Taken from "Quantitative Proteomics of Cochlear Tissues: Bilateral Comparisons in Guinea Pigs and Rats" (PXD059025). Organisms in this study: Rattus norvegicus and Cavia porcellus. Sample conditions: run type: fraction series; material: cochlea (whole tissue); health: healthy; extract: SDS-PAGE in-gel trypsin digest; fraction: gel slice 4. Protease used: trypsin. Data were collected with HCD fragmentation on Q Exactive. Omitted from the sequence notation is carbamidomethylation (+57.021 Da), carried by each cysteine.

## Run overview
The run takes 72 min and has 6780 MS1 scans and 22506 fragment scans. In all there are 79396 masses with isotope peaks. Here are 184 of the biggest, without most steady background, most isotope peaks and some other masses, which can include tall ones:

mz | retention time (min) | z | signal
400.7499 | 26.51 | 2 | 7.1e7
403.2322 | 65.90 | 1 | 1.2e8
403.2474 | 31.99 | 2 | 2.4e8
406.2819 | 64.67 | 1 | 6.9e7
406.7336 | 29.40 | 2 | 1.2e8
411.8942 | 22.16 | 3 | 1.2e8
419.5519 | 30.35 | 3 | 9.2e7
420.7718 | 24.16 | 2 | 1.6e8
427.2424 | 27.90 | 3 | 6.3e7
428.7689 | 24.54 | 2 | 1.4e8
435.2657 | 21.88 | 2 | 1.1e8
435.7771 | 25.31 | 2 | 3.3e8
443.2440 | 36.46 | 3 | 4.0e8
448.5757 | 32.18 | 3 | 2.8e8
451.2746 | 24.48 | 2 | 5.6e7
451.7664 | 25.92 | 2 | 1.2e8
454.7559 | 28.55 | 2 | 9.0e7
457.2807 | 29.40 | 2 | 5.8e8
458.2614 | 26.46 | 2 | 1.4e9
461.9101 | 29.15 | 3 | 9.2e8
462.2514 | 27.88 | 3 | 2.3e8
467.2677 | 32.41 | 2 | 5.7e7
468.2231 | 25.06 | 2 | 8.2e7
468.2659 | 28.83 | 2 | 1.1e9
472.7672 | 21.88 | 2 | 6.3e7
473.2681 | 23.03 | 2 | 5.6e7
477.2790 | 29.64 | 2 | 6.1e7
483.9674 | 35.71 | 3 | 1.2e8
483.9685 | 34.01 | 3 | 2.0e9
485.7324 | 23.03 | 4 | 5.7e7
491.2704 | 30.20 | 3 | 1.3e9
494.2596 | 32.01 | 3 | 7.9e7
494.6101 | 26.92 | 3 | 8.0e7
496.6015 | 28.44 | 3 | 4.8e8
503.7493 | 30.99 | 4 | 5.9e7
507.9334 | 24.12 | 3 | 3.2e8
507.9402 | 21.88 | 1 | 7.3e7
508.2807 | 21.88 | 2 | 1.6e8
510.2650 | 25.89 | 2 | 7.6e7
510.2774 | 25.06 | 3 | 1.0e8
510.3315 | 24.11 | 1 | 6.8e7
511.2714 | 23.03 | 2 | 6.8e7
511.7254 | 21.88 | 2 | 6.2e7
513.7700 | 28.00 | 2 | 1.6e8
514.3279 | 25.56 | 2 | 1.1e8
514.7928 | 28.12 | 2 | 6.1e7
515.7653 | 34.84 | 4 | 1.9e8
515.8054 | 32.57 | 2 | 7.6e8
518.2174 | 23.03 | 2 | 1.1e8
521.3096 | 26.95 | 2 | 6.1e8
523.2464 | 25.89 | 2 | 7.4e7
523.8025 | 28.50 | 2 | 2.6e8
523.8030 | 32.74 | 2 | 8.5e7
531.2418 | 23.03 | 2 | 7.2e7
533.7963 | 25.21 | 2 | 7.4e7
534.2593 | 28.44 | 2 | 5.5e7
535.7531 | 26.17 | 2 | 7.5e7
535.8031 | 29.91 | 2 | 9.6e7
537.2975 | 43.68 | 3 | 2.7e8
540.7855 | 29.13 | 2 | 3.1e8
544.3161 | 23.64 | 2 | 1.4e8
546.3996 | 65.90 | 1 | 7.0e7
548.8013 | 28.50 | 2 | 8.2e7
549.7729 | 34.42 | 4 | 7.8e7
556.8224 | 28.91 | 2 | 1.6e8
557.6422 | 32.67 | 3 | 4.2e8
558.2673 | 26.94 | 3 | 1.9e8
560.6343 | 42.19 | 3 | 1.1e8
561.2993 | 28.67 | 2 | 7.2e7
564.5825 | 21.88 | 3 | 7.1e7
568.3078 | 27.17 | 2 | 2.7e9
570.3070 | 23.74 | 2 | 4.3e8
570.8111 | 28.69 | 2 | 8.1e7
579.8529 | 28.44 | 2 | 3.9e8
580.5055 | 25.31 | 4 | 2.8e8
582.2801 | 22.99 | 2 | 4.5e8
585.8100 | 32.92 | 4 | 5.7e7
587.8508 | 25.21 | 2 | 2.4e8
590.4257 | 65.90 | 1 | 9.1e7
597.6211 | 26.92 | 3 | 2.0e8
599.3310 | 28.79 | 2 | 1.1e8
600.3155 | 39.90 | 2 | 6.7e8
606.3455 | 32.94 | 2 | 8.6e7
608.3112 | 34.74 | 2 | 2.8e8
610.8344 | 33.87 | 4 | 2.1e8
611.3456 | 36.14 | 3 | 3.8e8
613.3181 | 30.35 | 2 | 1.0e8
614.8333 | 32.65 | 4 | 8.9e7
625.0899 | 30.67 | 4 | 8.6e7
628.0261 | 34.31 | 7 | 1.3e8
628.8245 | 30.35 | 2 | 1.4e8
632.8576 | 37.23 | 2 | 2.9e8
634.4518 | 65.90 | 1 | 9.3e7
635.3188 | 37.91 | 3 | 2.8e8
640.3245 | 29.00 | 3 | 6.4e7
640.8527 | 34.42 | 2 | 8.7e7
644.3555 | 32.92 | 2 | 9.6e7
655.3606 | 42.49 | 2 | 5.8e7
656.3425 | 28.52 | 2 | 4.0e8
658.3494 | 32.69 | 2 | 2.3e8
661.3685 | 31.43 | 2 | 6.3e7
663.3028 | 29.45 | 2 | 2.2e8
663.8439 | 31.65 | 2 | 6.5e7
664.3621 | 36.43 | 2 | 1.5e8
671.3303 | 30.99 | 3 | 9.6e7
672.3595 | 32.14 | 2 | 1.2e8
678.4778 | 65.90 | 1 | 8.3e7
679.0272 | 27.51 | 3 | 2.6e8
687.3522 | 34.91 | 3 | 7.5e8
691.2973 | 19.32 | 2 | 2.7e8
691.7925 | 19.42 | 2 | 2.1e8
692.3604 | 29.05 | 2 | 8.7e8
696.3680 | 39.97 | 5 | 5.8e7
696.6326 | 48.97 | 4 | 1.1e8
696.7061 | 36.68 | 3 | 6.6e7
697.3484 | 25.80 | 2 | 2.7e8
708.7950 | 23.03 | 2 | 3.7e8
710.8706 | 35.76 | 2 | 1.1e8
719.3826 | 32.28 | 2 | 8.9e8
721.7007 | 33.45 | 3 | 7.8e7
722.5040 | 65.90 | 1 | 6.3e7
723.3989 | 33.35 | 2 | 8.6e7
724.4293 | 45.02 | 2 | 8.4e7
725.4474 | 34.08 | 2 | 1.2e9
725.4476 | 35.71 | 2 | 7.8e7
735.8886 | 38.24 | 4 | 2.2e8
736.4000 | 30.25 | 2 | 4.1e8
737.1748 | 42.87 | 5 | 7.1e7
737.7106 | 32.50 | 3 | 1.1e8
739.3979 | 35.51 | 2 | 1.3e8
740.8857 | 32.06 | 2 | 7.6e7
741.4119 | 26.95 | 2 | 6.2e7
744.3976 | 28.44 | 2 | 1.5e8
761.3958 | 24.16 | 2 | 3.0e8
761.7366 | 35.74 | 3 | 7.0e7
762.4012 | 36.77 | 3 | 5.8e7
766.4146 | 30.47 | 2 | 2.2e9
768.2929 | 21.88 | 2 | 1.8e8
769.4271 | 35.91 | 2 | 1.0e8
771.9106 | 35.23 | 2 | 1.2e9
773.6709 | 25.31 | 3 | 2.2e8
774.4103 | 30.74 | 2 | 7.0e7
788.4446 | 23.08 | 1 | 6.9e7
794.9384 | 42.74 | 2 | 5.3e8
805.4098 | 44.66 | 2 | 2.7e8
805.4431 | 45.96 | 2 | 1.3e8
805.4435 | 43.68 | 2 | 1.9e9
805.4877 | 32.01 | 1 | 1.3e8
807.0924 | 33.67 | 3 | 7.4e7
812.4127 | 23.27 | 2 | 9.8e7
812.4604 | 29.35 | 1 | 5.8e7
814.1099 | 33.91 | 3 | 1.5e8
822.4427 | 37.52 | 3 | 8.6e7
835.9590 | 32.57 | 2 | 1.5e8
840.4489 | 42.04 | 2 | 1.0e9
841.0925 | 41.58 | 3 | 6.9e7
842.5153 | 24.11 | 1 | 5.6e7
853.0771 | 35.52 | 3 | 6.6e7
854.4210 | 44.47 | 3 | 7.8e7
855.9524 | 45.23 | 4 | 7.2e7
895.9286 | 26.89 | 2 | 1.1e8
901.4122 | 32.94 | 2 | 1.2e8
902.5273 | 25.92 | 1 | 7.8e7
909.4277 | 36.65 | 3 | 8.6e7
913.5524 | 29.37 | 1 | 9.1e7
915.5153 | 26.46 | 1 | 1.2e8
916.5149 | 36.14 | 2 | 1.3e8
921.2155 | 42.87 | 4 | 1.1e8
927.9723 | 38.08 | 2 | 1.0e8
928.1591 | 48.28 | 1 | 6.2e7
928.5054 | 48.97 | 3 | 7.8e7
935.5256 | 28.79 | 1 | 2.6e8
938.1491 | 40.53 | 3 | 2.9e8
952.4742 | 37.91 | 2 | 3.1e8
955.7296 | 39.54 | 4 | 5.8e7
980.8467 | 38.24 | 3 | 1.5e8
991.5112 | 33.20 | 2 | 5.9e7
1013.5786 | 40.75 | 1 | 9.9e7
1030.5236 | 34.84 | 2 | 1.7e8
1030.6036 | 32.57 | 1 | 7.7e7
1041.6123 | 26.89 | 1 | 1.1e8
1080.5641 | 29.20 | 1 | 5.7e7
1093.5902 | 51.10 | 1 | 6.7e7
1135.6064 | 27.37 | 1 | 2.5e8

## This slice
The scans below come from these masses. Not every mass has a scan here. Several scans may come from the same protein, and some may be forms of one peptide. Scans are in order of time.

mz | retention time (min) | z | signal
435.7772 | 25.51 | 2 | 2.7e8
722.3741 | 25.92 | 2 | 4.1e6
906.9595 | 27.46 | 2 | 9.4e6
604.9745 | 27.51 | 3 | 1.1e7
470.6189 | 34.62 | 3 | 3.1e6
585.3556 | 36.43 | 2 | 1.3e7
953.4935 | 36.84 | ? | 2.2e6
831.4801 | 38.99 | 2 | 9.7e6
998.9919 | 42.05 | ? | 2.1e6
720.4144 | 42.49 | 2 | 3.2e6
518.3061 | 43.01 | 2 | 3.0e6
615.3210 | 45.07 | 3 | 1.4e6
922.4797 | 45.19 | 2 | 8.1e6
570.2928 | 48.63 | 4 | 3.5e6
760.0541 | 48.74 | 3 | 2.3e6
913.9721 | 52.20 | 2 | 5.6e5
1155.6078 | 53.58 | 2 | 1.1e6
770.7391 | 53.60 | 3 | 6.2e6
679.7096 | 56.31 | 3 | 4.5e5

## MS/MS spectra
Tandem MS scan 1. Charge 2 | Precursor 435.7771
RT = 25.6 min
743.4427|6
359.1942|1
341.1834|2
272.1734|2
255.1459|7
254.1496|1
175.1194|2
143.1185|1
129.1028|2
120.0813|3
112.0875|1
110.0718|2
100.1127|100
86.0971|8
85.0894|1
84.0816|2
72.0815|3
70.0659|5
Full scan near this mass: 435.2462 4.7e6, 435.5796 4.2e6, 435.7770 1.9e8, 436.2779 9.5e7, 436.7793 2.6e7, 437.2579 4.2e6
Leading candidate: KPDIKAAK - 0.40; or ALSRGLPR at M+1 - 0.20
Identified fragments (top candidate): 341.1834 is b3 | 129.1028 is y1-H2O | 70.0659 is immonium P | 84.0816 is immonium K-NH3 | 86.0971 is immonium L/I

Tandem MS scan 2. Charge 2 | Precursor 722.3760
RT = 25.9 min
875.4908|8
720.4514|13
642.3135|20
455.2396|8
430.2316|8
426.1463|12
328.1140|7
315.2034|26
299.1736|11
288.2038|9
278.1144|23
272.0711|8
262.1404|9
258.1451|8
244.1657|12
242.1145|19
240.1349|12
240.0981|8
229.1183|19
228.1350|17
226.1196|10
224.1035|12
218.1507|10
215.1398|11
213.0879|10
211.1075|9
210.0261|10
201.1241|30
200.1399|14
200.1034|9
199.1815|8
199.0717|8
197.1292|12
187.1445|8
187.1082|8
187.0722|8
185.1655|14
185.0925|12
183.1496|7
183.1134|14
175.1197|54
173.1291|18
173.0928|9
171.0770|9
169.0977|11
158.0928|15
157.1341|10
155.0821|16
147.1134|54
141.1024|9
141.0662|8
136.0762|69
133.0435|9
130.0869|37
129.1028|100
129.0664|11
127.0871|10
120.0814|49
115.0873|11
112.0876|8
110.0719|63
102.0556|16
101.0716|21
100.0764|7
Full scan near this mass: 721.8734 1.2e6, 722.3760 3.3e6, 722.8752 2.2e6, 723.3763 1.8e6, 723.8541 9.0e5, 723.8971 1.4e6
Leading candidate: ATSISTQLPDDPAK - 0.85
Identified fragments: 147.1134 is y1 | 218.1507 is y2 | 315.2034 is y3 | 430.2316 is y4 | 642.3135 is y6 | 173.0928 is b2 | 129.1028 is y1-H2O | 130.0869 is y1-NH3 | 200.1399 is y2-H2O | 201.1241 is y2-NH3 | 155.0821 is b2-H2O | 242.1145 is b3-H2O | 328.1140 is internal-PDD | 101.0716 is immonium Q

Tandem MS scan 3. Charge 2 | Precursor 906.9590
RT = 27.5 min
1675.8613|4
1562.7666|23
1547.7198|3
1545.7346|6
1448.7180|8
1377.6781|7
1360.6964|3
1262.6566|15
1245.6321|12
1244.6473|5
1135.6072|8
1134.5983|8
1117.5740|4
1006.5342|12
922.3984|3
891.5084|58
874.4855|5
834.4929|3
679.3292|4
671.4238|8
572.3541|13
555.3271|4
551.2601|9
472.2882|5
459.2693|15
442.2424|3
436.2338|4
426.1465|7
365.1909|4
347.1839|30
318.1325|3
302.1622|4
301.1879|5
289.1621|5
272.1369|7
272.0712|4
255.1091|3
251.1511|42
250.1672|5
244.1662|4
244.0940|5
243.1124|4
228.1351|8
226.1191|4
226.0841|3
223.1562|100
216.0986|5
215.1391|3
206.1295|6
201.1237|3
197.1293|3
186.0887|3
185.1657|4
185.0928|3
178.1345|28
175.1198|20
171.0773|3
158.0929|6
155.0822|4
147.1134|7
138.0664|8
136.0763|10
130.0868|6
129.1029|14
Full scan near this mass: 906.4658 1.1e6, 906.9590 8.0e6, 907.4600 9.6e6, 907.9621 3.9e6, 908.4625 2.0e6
Leading candidate: HINADQQDGYVLGLNR - 0.99
Identified fragments: 175.1198 is y1 | 289.1621 is y2 | 459.2693 is y4 | 572.3541 is y5 | 671.4238 is y6 | 834.4929 is y7 | 891.5084 is y8 | 1006.5342 is y9 | 1134.5983 is y10 | 1262.6566 is y11 | 1377.6781 is y12 | 1448.7180 is y13 | 1562.7666 is y14 | 1675.8613 is y15 | 251.1511 is b2 | 365.1909 is b3 | 436.2338 is b4 | 551.2601 is b5 | 679.3292 is b6 | 922.3984 is b8 | 158.0929 is y1-NH3 | 272.1369 is y2-NH3 | 442.2424 is y4-NH3 | 555.3271 is y5-NH3 | 874.4855 is y8-NH3 | 1117.5740 is y10-NH3 | 1244.6473 is y11-H2O | 1245.6321 is y11-NH3 | 1545.7346 is y14-NH3 | 347.1839 is b3-H2O | 223.1562 is a2 | 186.0887 is internal-NA | 216.0986 is internal-DQ-CO | 228.1351 is internal-IN | 244.0940 is internal-DQ | 136.0763 is immonium Y | 1135.6072 is y10 13C

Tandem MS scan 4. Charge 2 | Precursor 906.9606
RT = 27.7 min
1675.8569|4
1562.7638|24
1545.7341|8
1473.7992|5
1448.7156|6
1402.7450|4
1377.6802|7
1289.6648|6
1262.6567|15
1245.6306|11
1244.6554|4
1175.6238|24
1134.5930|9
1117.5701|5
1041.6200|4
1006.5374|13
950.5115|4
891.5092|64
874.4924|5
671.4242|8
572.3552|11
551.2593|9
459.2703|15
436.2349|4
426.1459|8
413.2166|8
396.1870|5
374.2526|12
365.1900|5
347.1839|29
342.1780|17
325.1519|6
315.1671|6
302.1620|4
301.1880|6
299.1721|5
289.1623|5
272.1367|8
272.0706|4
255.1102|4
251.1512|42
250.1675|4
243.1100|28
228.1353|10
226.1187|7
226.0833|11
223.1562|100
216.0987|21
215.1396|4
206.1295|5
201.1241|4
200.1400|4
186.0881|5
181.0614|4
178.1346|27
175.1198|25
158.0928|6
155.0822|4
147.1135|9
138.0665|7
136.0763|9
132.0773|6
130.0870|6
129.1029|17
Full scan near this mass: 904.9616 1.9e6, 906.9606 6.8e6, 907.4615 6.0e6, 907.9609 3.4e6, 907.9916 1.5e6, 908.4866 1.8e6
Same precursor as scan 3 and at about the same time. The peaks in common include scan 3's y8, y9, y10, y11, y12, y13, y14 and y15.
Leading candidate: HINADQQDGYVLGLNR - 0.99
Identified fragments: 175.1198 is y1 | 289.1623 is y2 | 459.2703 is y4 | 572.3552 is y5 | 671.4242 is y6 | 891.5092 is y8 | 1006.5374 is y9 | 1134.5930 is y10 | 1262.6567 is y11 | 1377.6802 is y12 | 1448.7156 is y13 | 1562.7638 is y14 | 1675.8569 is y15 | 251.1512 is b2 | 436.2349 is b4 | 551.2593 is b5 | 158.0928 is y1-NH3 | 272.1367 is y2-NH3 | 1117.5701 is y10-NH3 | 1244.6554 is y11-H2O | 1245.6306 is y11-NH3 | 1545.7341 is y14-NH3 | 347.1839 is b3-H2O | 223.1562 is a2 | 186.0881 is internal-NA | 200.1400 is internal-IN-CO | 228.1353 is internal-IN | 299.1721 is internal-INA | 136.0763 is immonium Y

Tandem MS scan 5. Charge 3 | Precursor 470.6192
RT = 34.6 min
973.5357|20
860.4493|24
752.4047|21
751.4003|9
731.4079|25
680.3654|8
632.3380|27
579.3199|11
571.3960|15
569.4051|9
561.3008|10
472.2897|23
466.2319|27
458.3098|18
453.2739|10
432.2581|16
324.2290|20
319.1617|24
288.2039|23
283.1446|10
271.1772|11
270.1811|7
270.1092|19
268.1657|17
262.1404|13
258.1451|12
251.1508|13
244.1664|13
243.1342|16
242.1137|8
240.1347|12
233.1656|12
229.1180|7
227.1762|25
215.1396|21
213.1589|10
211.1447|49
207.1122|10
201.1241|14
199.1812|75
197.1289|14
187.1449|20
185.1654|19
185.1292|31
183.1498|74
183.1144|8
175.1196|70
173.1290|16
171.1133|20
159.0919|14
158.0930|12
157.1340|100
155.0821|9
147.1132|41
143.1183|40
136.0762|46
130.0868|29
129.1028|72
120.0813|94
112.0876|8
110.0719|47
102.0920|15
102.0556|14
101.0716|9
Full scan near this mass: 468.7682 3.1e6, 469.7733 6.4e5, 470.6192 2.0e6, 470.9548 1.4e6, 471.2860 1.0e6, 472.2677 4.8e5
Leading candidate: ILPLLEVAEKER - 0.99
Identified fragments: 175.1196 is y1 | 432.2581 is y3 | 561.3008 is y4 | 632.3380 is y5 | 731.4079 is y6 | 860.4493 is y7 | 973.5357 is y8 | 227.1762 is b2 | 324.2290 is b3 | 158.0930 is y1-NH3 | 199.1812 is a2 | 453.2739 is internal-PLLE | 102.0556 is immonium E | 112.0876 is immonium R-NH3

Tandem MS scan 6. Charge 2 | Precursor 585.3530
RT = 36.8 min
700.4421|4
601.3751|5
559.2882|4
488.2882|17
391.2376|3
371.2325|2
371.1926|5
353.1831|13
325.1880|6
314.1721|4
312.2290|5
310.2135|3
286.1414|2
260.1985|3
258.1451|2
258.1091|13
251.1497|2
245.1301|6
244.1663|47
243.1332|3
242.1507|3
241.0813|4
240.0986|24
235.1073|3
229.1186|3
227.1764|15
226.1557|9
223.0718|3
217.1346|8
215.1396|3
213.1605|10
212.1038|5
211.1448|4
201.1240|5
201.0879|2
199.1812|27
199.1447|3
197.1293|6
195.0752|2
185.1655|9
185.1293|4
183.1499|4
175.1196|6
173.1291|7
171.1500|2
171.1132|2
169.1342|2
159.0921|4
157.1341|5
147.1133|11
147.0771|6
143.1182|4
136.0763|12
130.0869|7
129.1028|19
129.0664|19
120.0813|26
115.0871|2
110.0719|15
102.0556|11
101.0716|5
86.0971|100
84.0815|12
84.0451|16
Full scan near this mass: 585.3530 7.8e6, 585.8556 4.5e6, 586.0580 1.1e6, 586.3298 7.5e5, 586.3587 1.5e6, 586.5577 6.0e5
Leading candidate: EQLVVLPFPK - 0.99
Identified fragments: 147.1133 is y1 | 244.1663 is y2 | 391.2376 is y3 | 488.2882 is y4 | 601.3751 is y5 | 700.4421 is y6 | 258.1091 is b2 | 371.1926 is b3 | 129.1028 is y1-H2O | 130.0869 is y1-NH3 | 226.1557 is y2-H2O | 240.0986 is b2-H2O | 241.0813 is b2-NH3 | 353.1831 is b3-H2O | 102.0556 is a1 | 171.1500 is internal-VV-CO | 183.1499 is internal-LP-CO | 185.1655 is internal-LV-CO | 199.1447 is internal-VV | 211.1448 is internal-LP | 213.1605 is internal-LV | 217.1346 is internal-PF-CO | 242.1507 is internal-QL | 245.1301 is internal-PF | 310.2135 is internal-VLP | 312.2290 is internal-LVV | 84.0451 is immonium E-H2O | 84.0815 is immonium K-NH3 | 86.0971 is immonium L/I | 101.0716 is immonium Q | 120.0813 is immonium F

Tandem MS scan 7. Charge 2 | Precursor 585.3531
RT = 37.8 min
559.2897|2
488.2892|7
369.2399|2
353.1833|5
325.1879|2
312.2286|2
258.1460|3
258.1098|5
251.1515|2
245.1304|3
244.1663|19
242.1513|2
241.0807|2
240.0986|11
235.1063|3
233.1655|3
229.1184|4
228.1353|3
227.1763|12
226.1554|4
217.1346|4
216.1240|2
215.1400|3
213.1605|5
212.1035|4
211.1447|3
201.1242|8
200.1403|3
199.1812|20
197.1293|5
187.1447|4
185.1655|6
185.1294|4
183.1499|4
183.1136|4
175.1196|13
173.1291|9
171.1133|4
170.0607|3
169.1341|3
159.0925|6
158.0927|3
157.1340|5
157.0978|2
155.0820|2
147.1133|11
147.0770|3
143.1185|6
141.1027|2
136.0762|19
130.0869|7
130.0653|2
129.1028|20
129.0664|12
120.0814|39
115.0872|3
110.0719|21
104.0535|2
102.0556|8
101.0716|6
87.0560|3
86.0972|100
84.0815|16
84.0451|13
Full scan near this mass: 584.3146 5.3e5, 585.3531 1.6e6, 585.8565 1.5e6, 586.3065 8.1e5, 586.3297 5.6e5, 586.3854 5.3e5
The same precursor as scan 6. Shared peaks include scan 6's b2, y1, y2 and y4.
Leading candidate: EQLVVLPFPK - 0.90
Identified fragments: 147.1133 is y1 | 244.1663 is y2 | 488.2892 is y4 | 258.1098 is b2 | 129.1028 is y1-H2O | 130.0869 is y1-NH3 | 226.1554 is y2-H2O | 240.0986 is b2-H2O | 241.0807 is b2-NH3 | 353.1833 is b3-H2O | 102.0556 is a1 | 183.1499 is internal-LP-CO | 185.1655 is internal-LV-CO | 211.1447 is internal-LP | 213.1605 is internal-LV | 217.1346 is internal-PF-CO | 242.1513 is internal-QL | 245.1304 is internal-PF | 312.2286 is internal-LVV | 84.0451 is immonium E-H2O | 84.0815 is immonium K-NH3 | 86.0972 is immonium L/I | 101.0716 is immonium Q | 120.0814 is immonium F

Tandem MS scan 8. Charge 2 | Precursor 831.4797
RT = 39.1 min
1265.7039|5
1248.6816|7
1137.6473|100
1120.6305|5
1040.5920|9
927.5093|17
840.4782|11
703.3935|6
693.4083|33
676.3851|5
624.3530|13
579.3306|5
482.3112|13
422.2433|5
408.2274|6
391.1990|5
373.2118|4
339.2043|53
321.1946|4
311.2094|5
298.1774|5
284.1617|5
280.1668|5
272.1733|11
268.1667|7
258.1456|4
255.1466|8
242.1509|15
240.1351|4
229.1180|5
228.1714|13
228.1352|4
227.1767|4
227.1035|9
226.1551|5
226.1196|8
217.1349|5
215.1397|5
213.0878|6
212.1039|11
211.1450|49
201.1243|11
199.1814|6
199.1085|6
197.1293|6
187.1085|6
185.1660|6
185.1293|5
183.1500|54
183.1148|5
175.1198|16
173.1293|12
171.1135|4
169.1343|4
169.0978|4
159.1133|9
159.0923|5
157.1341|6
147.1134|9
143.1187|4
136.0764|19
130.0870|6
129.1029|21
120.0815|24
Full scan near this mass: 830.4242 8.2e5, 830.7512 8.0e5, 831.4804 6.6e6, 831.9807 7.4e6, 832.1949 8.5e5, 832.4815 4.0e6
Leading candidate: SVPLQPLSFPNPLPR - 0.99
Identified fragments: 175.1198 is y1 | 272.1733 is y2 | 482.3112 is y4 | 693.4083 is y6 | 840.4782 is y7 | 927.5093 is y8 | 1040.5920 is y9 | 1137.6473 is y10 | 1265.7039 is y11 | 187.1085 is b2 | 284.1617 is b3 | 255.1466 is y2-NH3 | 579.3306 is y5-NH3 | 676.3851 is y6-NH3 | 1120.6305 is y10-NH3 | 1248.6816 is y11-NH3 | 624.3530 is y11-H2O(2+) | 169.0978 is b2-H2O | 159.1133 is a2 | 169.1343 is internal-VP-CO | 173.1293 is internal-LS-CO | 183.1148 is internal-LS-H2O | 183.1500 is internal-PL-CO | 197.1293 is internal-VP | 201.1243 is internal-LS | 211.1450 is internal-PL | 212.1039 is internal-PN | 226.1196 is internal-QP | 242.1509 is internal-LQ | 280.1668 is internal-PLS-H2O | 298.1774 is internal-PLS | 339.2043 is internal-PLQ | 422.2433 is internal-PNPL | 120.0815 is immonium F

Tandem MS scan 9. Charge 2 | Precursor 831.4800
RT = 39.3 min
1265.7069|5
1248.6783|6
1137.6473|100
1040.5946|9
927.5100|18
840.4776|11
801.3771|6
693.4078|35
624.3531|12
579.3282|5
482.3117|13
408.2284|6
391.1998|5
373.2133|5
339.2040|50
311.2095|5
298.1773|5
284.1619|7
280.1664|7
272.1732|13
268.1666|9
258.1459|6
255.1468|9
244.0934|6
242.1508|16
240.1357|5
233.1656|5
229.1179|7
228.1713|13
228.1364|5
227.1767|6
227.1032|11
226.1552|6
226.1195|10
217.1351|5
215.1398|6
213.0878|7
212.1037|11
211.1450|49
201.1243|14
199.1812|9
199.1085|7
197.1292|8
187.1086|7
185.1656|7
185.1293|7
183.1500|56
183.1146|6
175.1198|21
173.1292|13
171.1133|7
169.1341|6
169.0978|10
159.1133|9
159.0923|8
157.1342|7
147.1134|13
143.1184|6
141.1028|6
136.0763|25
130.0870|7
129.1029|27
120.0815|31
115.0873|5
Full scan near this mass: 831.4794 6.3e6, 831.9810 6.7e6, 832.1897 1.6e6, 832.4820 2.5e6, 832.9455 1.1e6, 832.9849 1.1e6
Same precursor as scan 8 and at about the same time. Shared peaks include scan 8's y2, y4, y6, y7, y8, y9, y10 and y11.
Leading candidate: SVPLQPLSFPNPLPR - 0.99
Identified fragments: 175.1198 is y1 | 272.1732 is y2 | 482.3117 is y4 | 693.4078 is y6 | 840.4776 is y7 | 927.5100 is y8 | 1040.5946 is y9 | 1137.6473 is y10 | 1265.7069 is y11 | 187.1086 is b2 | 284.1619 is b3 | 255.1468 is y2-NH3 | 579.3282 is y5-NH3 | 1248.6783 is y11-NH3 | 624.3531 is y11-H2O(2+) | 169.0978 is b2-H2O | 159.1133 is a2 | 280.1664 is internal-PLS-H2O | 298.1773 is internal-PLS | 339.2040 is internal-PLQ | 120.0815 is immonium F

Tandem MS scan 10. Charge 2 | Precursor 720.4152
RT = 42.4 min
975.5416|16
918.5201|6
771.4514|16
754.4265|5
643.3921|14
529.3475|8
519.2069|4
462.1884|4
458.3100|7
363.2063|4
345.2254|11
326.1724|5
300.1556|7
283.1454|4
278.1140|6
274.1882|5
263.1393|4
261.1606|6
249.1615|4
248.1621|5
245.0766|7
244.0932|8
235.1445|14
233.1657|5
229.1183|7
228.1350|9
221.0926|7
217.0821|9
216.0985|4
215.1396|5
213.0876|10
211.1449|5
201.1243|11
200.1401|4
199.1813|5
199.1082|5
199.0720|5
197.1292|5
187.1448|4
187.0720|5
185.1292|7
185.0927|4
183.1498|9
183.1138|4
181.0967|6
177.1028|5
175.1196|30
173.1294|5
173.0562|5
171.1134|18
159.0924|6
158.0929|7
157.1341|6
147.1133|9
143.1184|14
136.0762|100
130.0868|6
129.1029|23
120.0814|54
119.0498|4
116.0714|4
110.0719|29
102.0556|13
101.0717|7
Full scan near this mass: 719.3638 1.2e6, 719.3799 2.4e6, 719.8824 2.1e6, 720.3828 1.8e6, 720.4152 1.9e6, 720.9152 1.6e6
Leading candidate: VYGGILFLSEITK - 0.60
Identified fragments: 147.1133 is y1 | 248.1621 is y2 | 263.1393 is b2 | 129.1029 is y1-H2O | 130.0868 is y1-NH3 | 235.1445 is a2 | 228.1350 is internal-GGI | 278.1140 is internal-YGG | 102.0556 is immonium E | 120.0814 is immonium F | 136.0762 is immonium Y
Likely co-fragmented peptide: LGEYGFQNALAVR/2 at m/z 719.38, with 171.1134 is b2 | 175.1196 is y1 | 274.1882 is y2 | 300.1556 is b3 | 345.2254 is y3 | 458.3100 is y4 | 529.3475 is y5 | 643.3921 is y6 | 771.4514 is y7 | 918.5201 is y8 | 975.5416 is y9

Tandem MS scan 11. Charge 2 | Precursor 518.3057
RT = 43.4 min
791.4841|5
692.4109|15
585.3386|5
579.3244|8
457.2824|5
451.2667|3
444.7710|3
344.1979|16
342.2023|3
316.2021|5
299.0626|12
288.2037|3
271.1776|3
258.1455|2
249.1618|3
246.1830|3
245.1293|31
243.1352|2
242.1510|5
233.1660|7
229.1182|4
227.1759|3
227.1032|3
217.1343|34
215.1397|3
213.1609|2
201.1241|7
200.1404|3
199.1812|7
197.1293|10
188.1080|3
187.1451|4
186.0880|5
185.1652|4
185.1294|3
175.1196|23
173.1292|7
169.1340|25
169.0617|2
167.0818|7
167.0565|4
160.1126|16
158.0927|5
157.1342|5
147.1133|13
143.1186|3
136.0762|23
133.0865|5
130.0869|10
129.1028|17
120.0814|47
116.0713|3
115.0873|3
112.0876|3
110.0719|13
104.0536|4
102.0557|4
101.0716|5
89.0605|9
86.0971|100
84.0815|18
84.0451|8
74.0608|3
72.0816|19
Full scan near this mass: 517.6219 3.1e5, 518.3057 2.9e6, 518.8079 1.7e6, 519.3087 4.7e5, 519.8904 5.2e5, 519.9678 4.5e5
Leading candidate: FPVIFREK - 0.95
Identified fragments: 147.1133 is y1 | 579.3244 is y4 | 692.4109 is y5 | 791.4841 is y6 | 444.7710 is y7(2+) | 245.1293 is b2 | 344.1979 is b3 | 457.2824 is b4 | 129.1028 is y1-H2O | 130.0869 is y1-NH3 | 258.1455 is y2-H2O | 217.1343 is a2 | 316.2021 is a3 | 169.1340 is internal-PV-CO | 185.1652 is internal-VI-CO | 197.1293 is internal-PV | 213.1609 is internal-VI | 72.0816 is immonium V | 84.0451 is immonium E-H2O | 84.0815 is immonium K-NH3 | 86.0971 is immonium L/I | 102.0557 is immonium E | 112.0876 is immonium R-NH3 | 120.0814 is immonium F

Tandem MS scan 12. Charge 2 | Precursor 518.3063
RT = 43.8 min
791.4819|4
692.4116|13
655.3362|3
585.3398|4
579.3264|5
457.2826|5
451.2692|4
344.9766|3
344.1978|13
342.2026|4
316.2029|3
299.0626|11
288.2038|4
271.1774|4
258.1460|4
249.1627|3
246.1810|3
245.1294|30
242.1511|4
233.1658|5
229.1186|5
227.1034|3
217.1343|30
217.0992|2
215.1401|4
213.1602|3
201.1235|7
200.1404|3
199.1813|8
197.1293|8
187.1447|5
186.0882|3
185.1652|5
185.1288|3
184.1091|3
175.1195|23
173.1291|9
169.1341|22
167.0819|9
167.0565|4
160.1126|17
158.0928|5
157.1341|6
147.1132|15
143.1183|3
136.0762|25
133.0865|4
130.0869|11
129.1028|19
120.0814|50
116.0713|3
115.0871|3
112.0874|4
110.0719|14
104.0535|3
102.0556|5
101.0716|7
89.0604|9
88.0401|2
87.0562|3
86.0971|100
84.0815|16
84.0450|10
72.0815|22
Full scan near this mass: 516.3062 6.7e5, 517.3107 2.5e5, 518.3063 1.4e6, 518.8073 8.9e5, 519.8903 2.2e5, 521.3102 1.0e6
Same precursor as scan 11 and at about the same time. The peaks in common include scan 11's b2, b3, b4, y1, y4, y5 and y6.
Leading candidate: FPVIFREK - 0.95
Identified fragments: 147.1132 is y1 | 579.3264 is y4 | 692.4116 is y5 | 791.4819 is y6 | 245.1294 is b2 | 344.1978 is b3 | 457.2826 is b4 | 129.1028 is y1-H2O | 130.0869 is y1-NH3 | 258.1460 is y2-H2O | 217.1343 is a2 | 316.2029 is a3 | 169.1341 is internal-PV-CO | 185.1652 is internal-VI-CO | 197.1293 is internal-PV | 213.1602 is internal-VI | 72.0815 is immonium V | 84.0450 is immonium E-H2O | 84.0815 is immonium K-NH3 | 86.0971 is immonium L/I | 102.0556 is immonium E | 112.0874 is immonium R-NH3 | 120.0814 is immonium F

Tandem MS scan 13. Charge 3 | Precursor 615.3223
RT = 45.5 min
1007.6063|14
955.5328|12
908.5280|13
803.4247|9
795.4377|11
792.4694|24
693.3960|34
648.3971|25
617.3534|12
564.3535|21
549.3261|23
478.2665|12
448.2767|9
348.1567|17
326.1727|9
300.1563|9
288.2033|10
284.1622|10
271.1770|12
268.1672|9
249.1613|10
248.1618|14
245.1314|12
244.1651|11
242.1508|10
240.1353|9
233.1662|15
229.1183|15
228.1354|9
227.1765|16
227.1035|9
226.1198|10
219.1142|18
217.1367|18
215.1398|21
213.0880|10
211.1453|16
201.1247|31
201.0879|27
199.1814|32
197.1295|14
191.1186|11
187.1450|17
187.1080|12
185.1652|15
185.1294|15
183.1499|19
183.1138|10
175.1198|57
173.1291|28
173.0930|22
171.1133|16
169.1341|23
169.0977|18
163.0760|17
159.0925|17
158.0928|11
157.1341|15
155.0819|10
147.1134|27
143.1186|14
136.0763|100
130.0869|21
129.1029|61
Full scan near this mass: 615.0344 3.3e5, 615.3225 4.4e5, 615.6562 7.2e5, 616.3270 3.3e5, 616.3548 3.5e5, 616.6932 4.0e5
Leading candidate: QWVSGPAYYVEYLIR - 0.90
Identified fragments: 175.1198 is y1 | 288.2033 is y2 | 564.3535 is y4 | 693.3960 is y5 | 792.4694 is y6 | 955.5328 is y7 | 478.2665 is y7(2+) | 158.0928 is y1-NH3 | 271.1770 is y2-NH3 | 226.1198 is internal-GPA | 136.0763 is immonium Y | 159.0925 is immonium W

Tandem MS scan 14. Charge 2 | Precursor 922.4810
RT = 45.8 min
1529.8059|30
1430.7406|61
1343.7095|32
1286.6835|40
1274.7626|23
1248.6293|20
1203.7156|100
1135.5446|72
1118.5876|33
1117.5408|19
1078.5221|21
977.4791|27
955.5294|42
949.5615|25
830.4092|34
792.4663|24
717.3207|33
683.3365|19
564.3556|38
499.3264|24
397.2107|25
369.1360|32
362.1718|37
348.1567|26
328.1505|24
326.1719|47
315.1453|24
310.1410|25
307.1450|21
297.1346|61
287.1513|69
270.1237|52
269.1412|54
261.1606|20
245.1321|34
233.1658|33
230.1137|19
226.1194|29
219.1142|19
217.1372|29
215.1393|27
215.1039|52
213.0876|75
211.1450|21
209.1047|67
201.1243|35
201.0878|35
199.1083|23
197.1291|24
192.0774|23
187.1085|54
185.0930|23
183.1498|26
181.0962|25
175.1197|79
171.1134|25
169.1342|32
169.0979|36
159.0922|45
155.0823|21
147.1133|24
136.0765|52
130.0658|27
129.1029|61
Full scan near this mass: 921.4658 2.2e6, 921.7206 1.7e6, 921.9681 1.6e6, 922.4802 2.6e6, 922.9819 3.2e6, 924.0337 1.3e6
The same neutral mass as scan 13, in a different charge state and at about the same time. The peaks in common include that scan's y1, y4, y6 and y7.
Leading candidate: QWVSGPAYYVEYLIR - 0.99
Identified fragments: 175.1197 is y1 | 564.3556 is y4 | 792.4663 is y6 | 955.5294 is y7 | 1118.5876 is y8 | 1286.6835 is y10 | 1343.7095 is y11 | 1430.7406 is y12 | 1529.8059 is y13 | 315.1453 is b2 | 297.1346 is b2-H2O | 287.1513 is a2 | 226.1194 is internal-GPA | 136.0765 is immonium Y | 159.0922 is immonium W

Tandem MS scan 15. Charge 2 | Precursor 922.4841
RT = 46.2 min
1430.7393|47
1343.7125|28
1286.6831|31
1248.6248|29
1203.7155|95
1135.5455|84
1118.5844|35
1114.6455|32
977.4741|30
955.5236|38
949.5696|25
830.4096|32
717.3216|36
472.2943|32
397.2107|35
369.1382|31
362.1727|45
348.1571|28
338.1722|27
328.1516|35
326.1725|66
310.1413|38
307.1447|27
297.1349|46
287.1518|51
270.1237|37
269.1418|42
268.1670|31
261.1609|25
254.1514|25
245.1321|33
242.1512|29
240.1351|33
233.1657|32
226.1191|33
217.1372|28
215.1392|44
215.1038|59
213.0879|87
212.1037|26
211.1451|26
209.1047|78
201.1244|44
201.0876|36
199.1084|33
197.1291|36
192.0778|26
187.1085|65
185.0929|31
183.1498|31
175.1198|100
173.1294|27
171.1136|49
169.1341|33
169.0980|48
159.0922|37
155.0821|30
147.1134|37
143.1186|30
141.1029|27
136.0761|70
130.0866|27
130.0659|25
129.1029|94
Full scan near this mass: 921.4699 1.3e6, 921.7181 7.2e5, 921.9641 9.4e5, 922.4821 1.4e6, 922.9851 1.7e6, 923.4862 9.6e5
The same precursor as scan 14 and at about the same time. The peaks in common include that scan's y1, y7, y8, y10, y11 and y12.
Leading candidate: QWVSGPAYYVEYLIR - 0.90
Identified fragments: 175.1198 is y1 | 955.5236 is y7 | 1118.5844 is y8 | 1286.6831 is y10 | 1343.7125 is y11 | 1430.7393 is y12 | 297.1349 is b2-H2O | 287.1518 is a2 | 136.0761 is immonium Y | 159.0922 is immonium W

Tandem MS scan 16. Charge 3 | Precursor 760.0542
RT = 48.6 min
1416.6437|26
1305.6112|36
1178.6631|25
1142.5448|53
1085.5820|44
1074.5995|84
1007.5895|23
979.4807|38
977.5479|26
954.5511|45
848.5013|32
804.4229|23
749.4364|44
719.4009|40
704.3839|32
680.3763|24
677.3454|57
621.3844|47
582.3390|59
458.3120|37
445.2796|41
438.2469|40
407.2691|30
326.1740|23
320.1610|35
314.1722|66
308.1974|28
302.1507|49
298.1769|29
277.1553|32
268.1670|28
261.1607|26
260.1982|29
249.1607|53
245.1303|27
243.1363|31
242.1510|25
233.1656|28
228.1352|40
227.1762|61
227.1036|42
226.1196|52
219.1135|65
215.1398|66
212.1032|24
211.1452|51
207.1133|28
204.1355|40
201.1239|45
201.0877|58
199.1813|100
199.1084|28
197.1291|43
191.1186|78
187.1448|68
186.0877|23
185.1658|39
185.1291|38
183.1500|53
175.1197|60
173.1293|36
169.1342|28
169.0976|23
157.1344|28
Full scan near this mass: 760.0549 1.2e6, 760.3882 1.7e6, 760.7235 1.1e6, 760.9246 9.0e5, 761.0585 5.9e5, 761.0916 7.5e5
Leading candidate: FATLAELVQYYMEHHGQLK - 0.99
Identified fragments: 260.1982 is y2 | 445.2796 is y4 | 582.3390 is y5 | 719.4009 is y6 | 979.4807 is y8 | 1142.5448 is y9 | 1305.6112 is y10 | 219.1135 is b2 | 320.1610 is b3 | 1416.6437 is y11-NH3 | 302.1507 is b3-H2O | 191.1186 is a2 | 314.1722 is internal-LAE

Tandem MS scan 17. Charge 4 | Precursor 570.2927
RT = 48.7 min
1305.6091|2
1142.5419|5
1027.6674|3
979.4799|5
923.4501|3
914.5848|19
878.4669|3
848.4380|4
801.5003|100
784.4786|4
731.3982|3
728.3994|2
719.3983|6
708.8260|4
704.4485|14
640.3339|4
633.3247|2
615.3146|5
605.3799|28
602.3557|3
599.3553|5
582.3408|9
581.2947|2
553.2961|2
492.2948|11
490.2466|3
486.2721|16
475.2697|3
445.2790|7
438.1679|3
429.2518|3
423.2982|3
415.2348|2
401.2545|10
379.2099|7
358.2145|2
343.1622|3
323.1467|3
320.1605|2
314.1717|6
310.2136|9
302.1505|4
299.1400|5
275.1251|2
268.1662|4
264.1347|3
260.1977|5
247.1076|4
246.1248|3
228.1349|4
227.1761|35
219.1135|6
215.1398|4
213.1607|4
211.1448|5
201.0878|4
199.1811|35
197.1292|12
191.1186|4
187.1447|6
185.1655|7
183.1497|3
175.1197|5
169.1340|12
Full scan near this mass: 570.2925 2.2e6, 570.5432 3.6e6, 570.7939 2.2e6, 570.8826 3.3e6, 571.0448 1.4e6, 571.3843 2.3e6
The same neutral mass as scan 16, at another charge and at about the same time. The peaks in common include that scan's b3, y2, y4, y5, y6, y8, y9 and y10.
Leading candidate: FATLAELVQYYMEHHGQLK - 0.99
Identified fragments: 260.1977 is y2 | 445.2790 is y4 | 582.3408 is y5 | 719.3983 is y6 | 848.4380 is y7 | 979.4799 is y8 | 490.2466 is y8(2+) | 1142.5419 is y9 | 1305.6091 is y10 | 923.4501 is y15(2+) | 219.1135 is b2 | 320.1605 is b3 | 633.3247 is b6 | 708.8260 is y11-NH3(2+) | 302.1505 is b3-H2O | 415.2348 is b4-H2O | 486.2721 is b5-H2O | 615.3146 is b6-H2O | 728.3994 is b7-H2O | 191.1186 is a2
Likely co-fragmented peptide: LLLPVLLGFR/2 at m/z 570.88, with 175.1197 is y1 | 227.1761 is b2 | 379.2099 is y3 | 492.2948 is y4 | 605.3799 is y5 | 704.4485 is y6 | 801.5003 is y7 | 914.5848 is y8 | 1027.6674 is y9

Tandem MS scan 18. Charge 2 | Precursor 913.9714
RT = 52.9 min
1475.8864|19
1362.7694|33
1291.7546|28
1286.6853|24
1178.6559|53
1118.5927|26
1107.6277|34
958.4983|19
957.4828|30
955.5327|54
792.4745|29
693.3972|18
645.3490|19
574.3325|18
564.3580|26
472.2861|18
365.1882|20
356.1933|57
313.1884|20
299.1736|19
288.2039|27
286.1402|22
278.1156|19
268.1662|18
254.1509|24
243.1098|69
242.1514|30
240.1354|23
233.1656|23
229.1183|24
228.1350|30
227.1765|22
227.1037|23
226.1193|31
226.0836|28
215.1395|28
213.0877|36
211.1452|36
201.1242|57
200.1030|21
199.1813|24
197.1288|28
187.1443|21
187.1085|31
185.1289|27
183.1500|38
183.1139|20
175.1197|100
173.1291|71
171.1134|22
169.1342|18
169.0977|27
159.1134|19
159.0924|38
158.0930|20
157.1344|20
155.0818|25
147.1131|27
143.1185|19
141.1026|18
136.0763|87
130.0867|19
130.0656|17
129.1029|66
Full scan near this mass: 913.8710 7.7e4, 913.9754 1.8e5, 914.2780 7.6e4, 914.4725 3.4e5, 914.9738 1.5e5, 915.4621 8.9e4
Compared with scan 13, the neutral mass is about 17.02 Da lighter. Recurring here: scan 13's y1, y2, y4, y5, y6 and y7.
Leading candidate: [-17.0265]-QWVSGPAYYVEYLIR - 0.99
Identified fragments: 175.1197 is y1 | 288.2039 is y2 | 564.3580 is y4 | 693.3972 is y5 | 792.4745 is y6 | 955.5327 is y7 | 1118.5927 is y8 | 1286.6853 is y10 | 158.0930 is y1-NH3 | 226.1193 is internal-GPA | 136.0763 is immonium Y | 159.0924 is immonium W

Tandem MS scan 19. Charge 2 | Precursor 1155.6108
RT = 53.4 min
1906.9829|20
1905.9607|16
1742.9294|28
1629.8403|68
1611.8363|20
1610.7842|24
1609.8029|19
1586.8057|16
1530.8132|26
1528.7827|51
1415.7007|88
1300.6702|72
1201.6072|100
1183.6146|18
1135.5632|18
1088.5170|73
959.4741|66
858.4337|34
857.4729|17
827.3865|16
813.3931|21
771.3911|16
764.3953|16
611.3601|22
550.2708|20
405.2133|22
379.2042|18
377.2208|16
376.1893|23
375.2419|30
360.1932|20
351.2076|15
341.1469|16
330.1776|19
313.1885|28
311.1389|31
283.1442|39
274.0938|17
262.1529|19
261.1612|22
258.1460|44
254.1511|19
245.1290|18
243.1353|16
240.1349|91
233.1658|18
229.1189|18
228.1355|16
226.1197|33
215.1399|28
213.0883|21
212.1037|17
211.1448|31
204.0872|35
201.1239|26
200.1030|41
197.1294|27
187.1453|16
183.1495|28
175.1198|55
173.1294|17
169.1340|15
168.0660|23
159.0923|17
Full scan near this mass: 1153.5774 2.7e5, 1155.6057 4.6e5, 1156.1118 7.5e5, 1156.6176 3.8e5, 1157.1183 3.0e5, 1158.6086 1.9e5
Leading candidate: GSLFYLTLDVLETSCHVLSR - 0.90
Identified fragments: 175.1198 is y1 | 262.1529 is y2 | 375.2419 is y3 | 611.3601 is y5 | 771.3911 is y6 | 858.4337 is y7 | 959.4741 is y8 | 1088.5170 is y9 | 1201.6072 is y10 | 1300.6702 is y11 | 1415.7007 is y12 | 1528.7827 is y13 | 1629.8403 is y14 | 1742.9294 is y15 | 1905.9607 is y16 | 258.1460 is b3 | 405.2133 is b4 | 245.1290 is y2-NH3 | 1611.8363 is y14-H2O | 240.1349 is b3-H2O | 550.2708 is b5-H2O | 764.3953 is b7-H2O | 377.2208 is a4 | 173.1294 is internal-SL-CO | 187.1453 is internal-LT-CO | 197.1294 is internal-LT-H2O | 201.1239 is internal-SL | 215.1399 is internal-LT | 229.1189 is internal-LD | 233.1658 is internal-LF-CO | 243.1353 is internal-LE | 261.1612 is internal-LF | 283.1442 is internal-FY-CO | 311.1389 is internal-FY

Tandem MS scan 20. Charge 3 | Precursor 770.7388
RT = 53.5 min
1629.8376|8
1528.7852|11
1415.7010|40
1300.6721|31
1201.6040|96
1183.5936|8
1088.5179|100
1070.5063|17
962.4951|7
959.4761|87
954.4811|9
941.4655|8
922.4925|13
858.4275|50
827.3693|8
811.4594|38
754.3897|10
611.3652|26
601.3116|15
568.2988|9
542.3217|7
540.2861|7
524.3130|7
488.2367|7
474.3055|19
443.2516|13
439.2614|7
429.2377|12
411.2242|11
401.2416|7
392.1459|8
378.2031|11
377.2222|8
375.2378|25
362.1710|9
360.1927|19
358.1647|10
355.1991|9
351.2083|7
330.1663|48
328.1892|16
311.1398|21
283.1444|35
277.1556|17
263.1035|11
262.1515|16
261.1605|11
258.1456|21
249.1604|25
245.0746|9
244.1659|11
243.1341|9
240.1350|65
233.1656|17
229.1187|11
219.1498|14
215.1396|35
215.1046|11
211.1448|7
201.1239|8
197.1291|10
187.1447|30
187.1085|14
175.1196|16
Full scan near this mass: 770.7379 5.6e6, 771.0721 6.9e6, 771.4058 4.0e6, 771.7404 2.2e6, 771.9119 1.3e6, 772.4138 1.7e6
Same neutral mass as scan 19, at another charge and at about the same time. Recurring here: scan 19's y7, y8, y9, y10, y11, y12, y13 and y14.
Leading candidate: GSLFYLTLDVLETSCHVLSR - 0.99
Identified fragments: 175.1196 is y1 | 262.1515 is y2 | 375.2378 is y3 | 474.3055 is y4 | 611.3652 is y5 | 858.4275 is y7 | 959.4761 is y8 | 1088.5179 is y9 | 1201.6040 is y10 | 601.3116 is y10(2+) | 1300.6721 is y11 | 1415.7010 is y12 | 1528.7852 is y13 | 1629.8376 is y14 | 258.1456 is b3 | 941.4655 is y8-H2O | 1070.5063 is y9-H2O | 1183.5936 is y10-H2O | 240.1350 is b3-H2O | 187.1085 is internal-DV-CO | 187.1447 is internal-LT-CO | 197.1291 is internal-LT-H2O | 201.1239 is internal-SL | 215.1046 is internal-DV | 215.1396 is internal-LT | 229.1187 is internal-LD | 233.1656 is internal-LF-CO | 243.1341 is internal-LE | 249.1604 is internal-YL-CO | 261.1605 is internal-LF | 277.1556 is internal-YL | 283.1444 is internal-FY-CO | 311.1398 is internal-FY | 328.1892 is internal-LDV | 330.1663 is internal-TLD | 360.1927 is internal-YLT-H2O | 378.2031 is internal-YLT | 429.2377 is internal-TLDV | 443.2516 is internal-LTLD

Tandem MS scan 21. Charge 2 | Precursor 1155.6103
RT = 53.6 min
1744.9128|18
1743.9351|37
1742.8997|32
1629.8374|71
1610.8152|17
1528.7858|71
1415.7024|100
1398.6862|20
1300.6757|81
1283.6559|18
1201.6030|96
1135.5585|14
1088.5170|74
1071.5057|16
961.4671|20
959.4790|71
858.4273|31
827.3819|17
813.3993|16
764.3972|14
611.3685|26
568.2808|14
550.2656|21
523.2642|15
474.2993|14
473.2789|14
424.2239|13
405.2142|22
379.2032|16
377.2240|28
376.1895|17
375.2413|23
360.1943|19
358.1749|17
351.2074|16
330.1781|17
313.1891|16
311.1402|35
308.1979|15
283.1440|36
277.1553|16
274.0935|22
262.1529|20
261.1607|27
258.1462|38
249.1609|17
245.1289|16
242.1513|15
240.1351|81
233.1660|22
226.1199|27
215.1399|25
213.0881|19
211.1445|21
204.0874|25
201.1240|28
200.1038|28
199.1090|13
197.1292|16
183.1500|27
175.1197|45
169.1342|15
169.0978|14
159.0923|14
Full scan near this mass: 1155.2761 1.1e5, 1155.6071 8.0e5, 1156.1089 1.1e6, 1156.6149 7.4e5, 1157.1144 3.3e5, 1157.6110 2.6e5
The same precursor as scan 19 and at about the same time. The peaks in common include that scan's y8, y9, y10, y11, y12, y13, y14 and y15.
Leading candidate: GSLFYLTLDVLETSCHVLSR - 0.90
Identified fragments: 175.1197 is y1 | 262.1529 is y2 | 375.2413 is y3 | 474.2993 is y4 | 611.3685 is y5 | 858.4273 is y7 | 959.4790 is y8 | 1088.5170 is y9 | 1201.6030 is y10 | 1300.6757 is y11 | 1415.7024 is y12 | 1528.7858 is y13 | 1629.8374 is y14 | 1742.8997 is y15 | 258.1462 is b3 | 405.2142 is b4 | 568.2808 is b5 | 245.1289 is y2-NH3 | 1071.5057 is y9-NH3 | 1283.6559 is y11-NH3 | 1398.6862 is y12-NH3 | 240.1351 is b3-H2O | 550.2656 is b5-H2O | 764.3972 is b7-H2O | 197.1292 is internal-LT-H2O | 201.1240 is internal-SL | 215.1399 is internal-LT | 233.1660 is internal-LF-CO | 249.1609 is internal-YL-CO | 261.1607 is internal-LF | 277.1553 is internal-YL | 283.1440 is internal-FY-CO | 311.1402 is internal-FY | 424.2239 is internal-LFY

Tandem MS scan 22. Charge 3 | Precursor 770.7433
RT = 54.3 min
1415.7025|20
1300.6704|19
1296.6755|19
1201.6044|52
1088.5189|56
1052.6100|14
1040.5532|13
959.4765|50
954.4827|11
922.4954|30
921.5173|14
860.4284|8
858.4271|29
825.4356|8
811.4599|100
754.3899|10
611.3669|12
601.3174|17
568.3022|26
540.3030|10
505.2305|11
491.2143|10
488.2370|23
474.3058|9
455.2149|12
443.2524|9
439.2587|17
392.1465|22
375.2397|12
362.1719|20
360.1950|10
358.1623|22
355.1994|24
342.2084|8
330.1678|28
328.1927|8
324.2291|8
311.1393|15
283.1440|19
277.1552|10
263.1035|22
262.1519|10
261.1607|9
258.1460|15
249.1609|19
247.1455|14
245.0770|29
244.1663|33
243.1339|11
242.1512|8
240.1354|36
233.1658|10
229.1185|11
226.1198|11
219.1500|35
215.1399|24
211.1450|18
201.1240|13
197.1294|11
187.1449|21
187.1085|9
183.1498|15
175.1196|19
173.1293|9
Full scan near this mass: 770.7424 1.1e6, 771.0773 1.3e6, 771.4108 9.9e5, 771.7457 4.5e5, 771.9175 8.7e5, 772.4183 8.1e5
Same neutral mass as scan 19, at another charge. The peaks in common include that scan's y3, y5, y7, y8, y9, y10, y11 and y12.
Leading candidate: GSLFYLTLDVLETSCHVLSR - 0.90
Identified fragments: 175.1196 is y1 | 262.1519 is y2 | 375.2397 is y3 | 474.3058 is y4 | 611.3669 is y5 | 858.4271 is y7 | 959.4765 is y8 | 1088.5189 is y9 | 1201.6044 is y10 | 1300.6704 is y11 | 1415.7025 is y12 | 258.1460 is b3 | 240.1354 is b3-H2O | 330.1678 is internal-TLD | 443.2524 is internal-LTLD

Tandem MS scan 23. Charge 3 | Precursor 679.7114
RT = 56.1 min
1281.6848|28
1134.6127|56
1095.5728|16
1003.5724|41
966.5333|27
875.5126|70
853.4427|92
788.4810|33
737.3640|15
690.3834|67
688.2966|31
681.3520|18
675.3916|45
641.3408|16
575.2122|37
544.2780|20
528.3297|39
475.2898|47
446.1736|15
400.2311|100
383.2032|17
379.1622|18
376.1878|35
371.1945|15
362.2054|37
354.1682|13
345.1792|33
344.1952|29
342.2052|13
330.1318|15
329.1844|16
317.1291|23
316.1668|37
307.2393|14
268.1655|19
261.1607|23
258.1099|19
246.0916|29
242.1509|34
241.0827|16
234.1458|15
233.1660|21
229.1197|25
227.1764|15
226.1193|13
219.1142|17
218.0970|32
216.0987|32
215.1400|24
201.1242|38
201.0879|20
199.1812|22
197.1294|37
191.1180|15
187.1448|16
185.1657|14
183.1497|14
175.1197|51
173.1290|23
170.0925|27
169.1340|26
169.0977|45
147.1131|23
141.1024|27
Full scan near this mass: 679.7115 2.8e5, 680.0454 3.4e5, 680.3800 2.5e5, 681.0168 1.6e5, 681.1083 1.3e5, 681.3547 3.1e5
Leading candidate: VPAFLDLFMQSLFKPGAR - 0.99
Identified fragments: 175.1197 is y1 | 400.2311 is y4 | 528.3297 is y5 | 675.3916 is y6 | 788.4810 is y7 | 875.5126 is y8 | 1003.5724 is y9 | 1134.6127 is y10 | 1281.6848 is y11 | 641.3408 is y11(2+) | 197.1294 is b2 | 268.1655 is b3 | 383.2032 is y4-NH3 | 169.1340 is a2 | 226.1193 is internal-PGA | 316.1668 is internal-PAF | 329.1844 is internal-QSL | 342.2052 is internal-LDL | 376.1878 is internal-FLD | 544.2780 is internal-PAFLD

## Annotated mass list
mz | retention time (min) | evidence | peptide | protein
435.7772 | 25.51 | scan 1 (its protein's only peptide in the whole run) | KPDIKAAK (only a guess) | RCG42142 (A6K059), if the peptide is right (rests on one peptide)
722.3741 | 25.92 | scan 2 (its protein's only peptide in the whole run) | ATSISTQLPDDPAK | Dctn4 (rests on one peptide)
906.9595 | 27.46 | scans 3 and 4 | HINADQQDGYVLGLNR | FETUB
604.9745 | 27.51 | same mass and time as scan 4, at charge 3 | HINADQQDGYVLGLNR | FETUB
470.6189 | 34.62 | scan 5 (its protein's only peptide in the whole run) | ILPLLEVAEKER | OLFML3 (rests on one peptide)
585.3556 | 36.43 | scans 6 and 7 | EQLVVLPFPK | FETUB
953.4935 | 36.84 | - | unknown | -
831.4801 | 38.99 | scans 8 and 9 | SVPLQPLSFPNPLPR | FETUB
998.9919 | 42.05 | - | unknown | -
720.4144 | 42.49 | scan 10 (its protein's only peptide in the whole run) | VYGGILFLSEITK (uncertain) | KLKB1, if the peptide is right (rests on one peptide)
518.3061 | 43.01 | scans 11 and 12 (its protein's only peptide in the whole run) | FPVIFREK | ENAH (rests on one peptide)
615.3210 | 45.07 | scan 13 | QWVSGPAYYVEYLIR | FETUB
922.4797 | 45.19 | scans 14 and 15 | QWVSGPAYYVEYLIR | FETUB
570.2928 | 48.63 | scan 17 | FATLAELVQYYMEHHGQLK | Ptpn11
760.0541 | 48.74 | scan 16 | FATLAELVQYYMEHHGQLK | Ptpn11
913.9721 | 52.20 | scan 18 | [-17.0265]-QWVSGPAYYVEYLIR | FETUB
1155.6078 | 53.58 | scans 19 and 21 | GSLFYLTLDVLETSCHVLSR | FETUB
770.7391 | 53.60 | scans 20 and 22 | GSLFYLTLDVLETSCHVLSR | FETUB
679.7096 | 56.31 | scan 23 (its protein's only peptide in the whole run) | VPAFLDLFMQSLFKPGAR | NELFCD (rests on one peptide)

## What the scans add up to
- Scans 3, 4, 6, 7, 8, 9, 13, 14, 15, 18, 19, 20, 21 and 22: 5 peptides of Fetuin B (FETUB, H0VIN5). These scans cover residues 22-36, 53-68, 81-100, 195-209 and 334-343 of its 364 residues.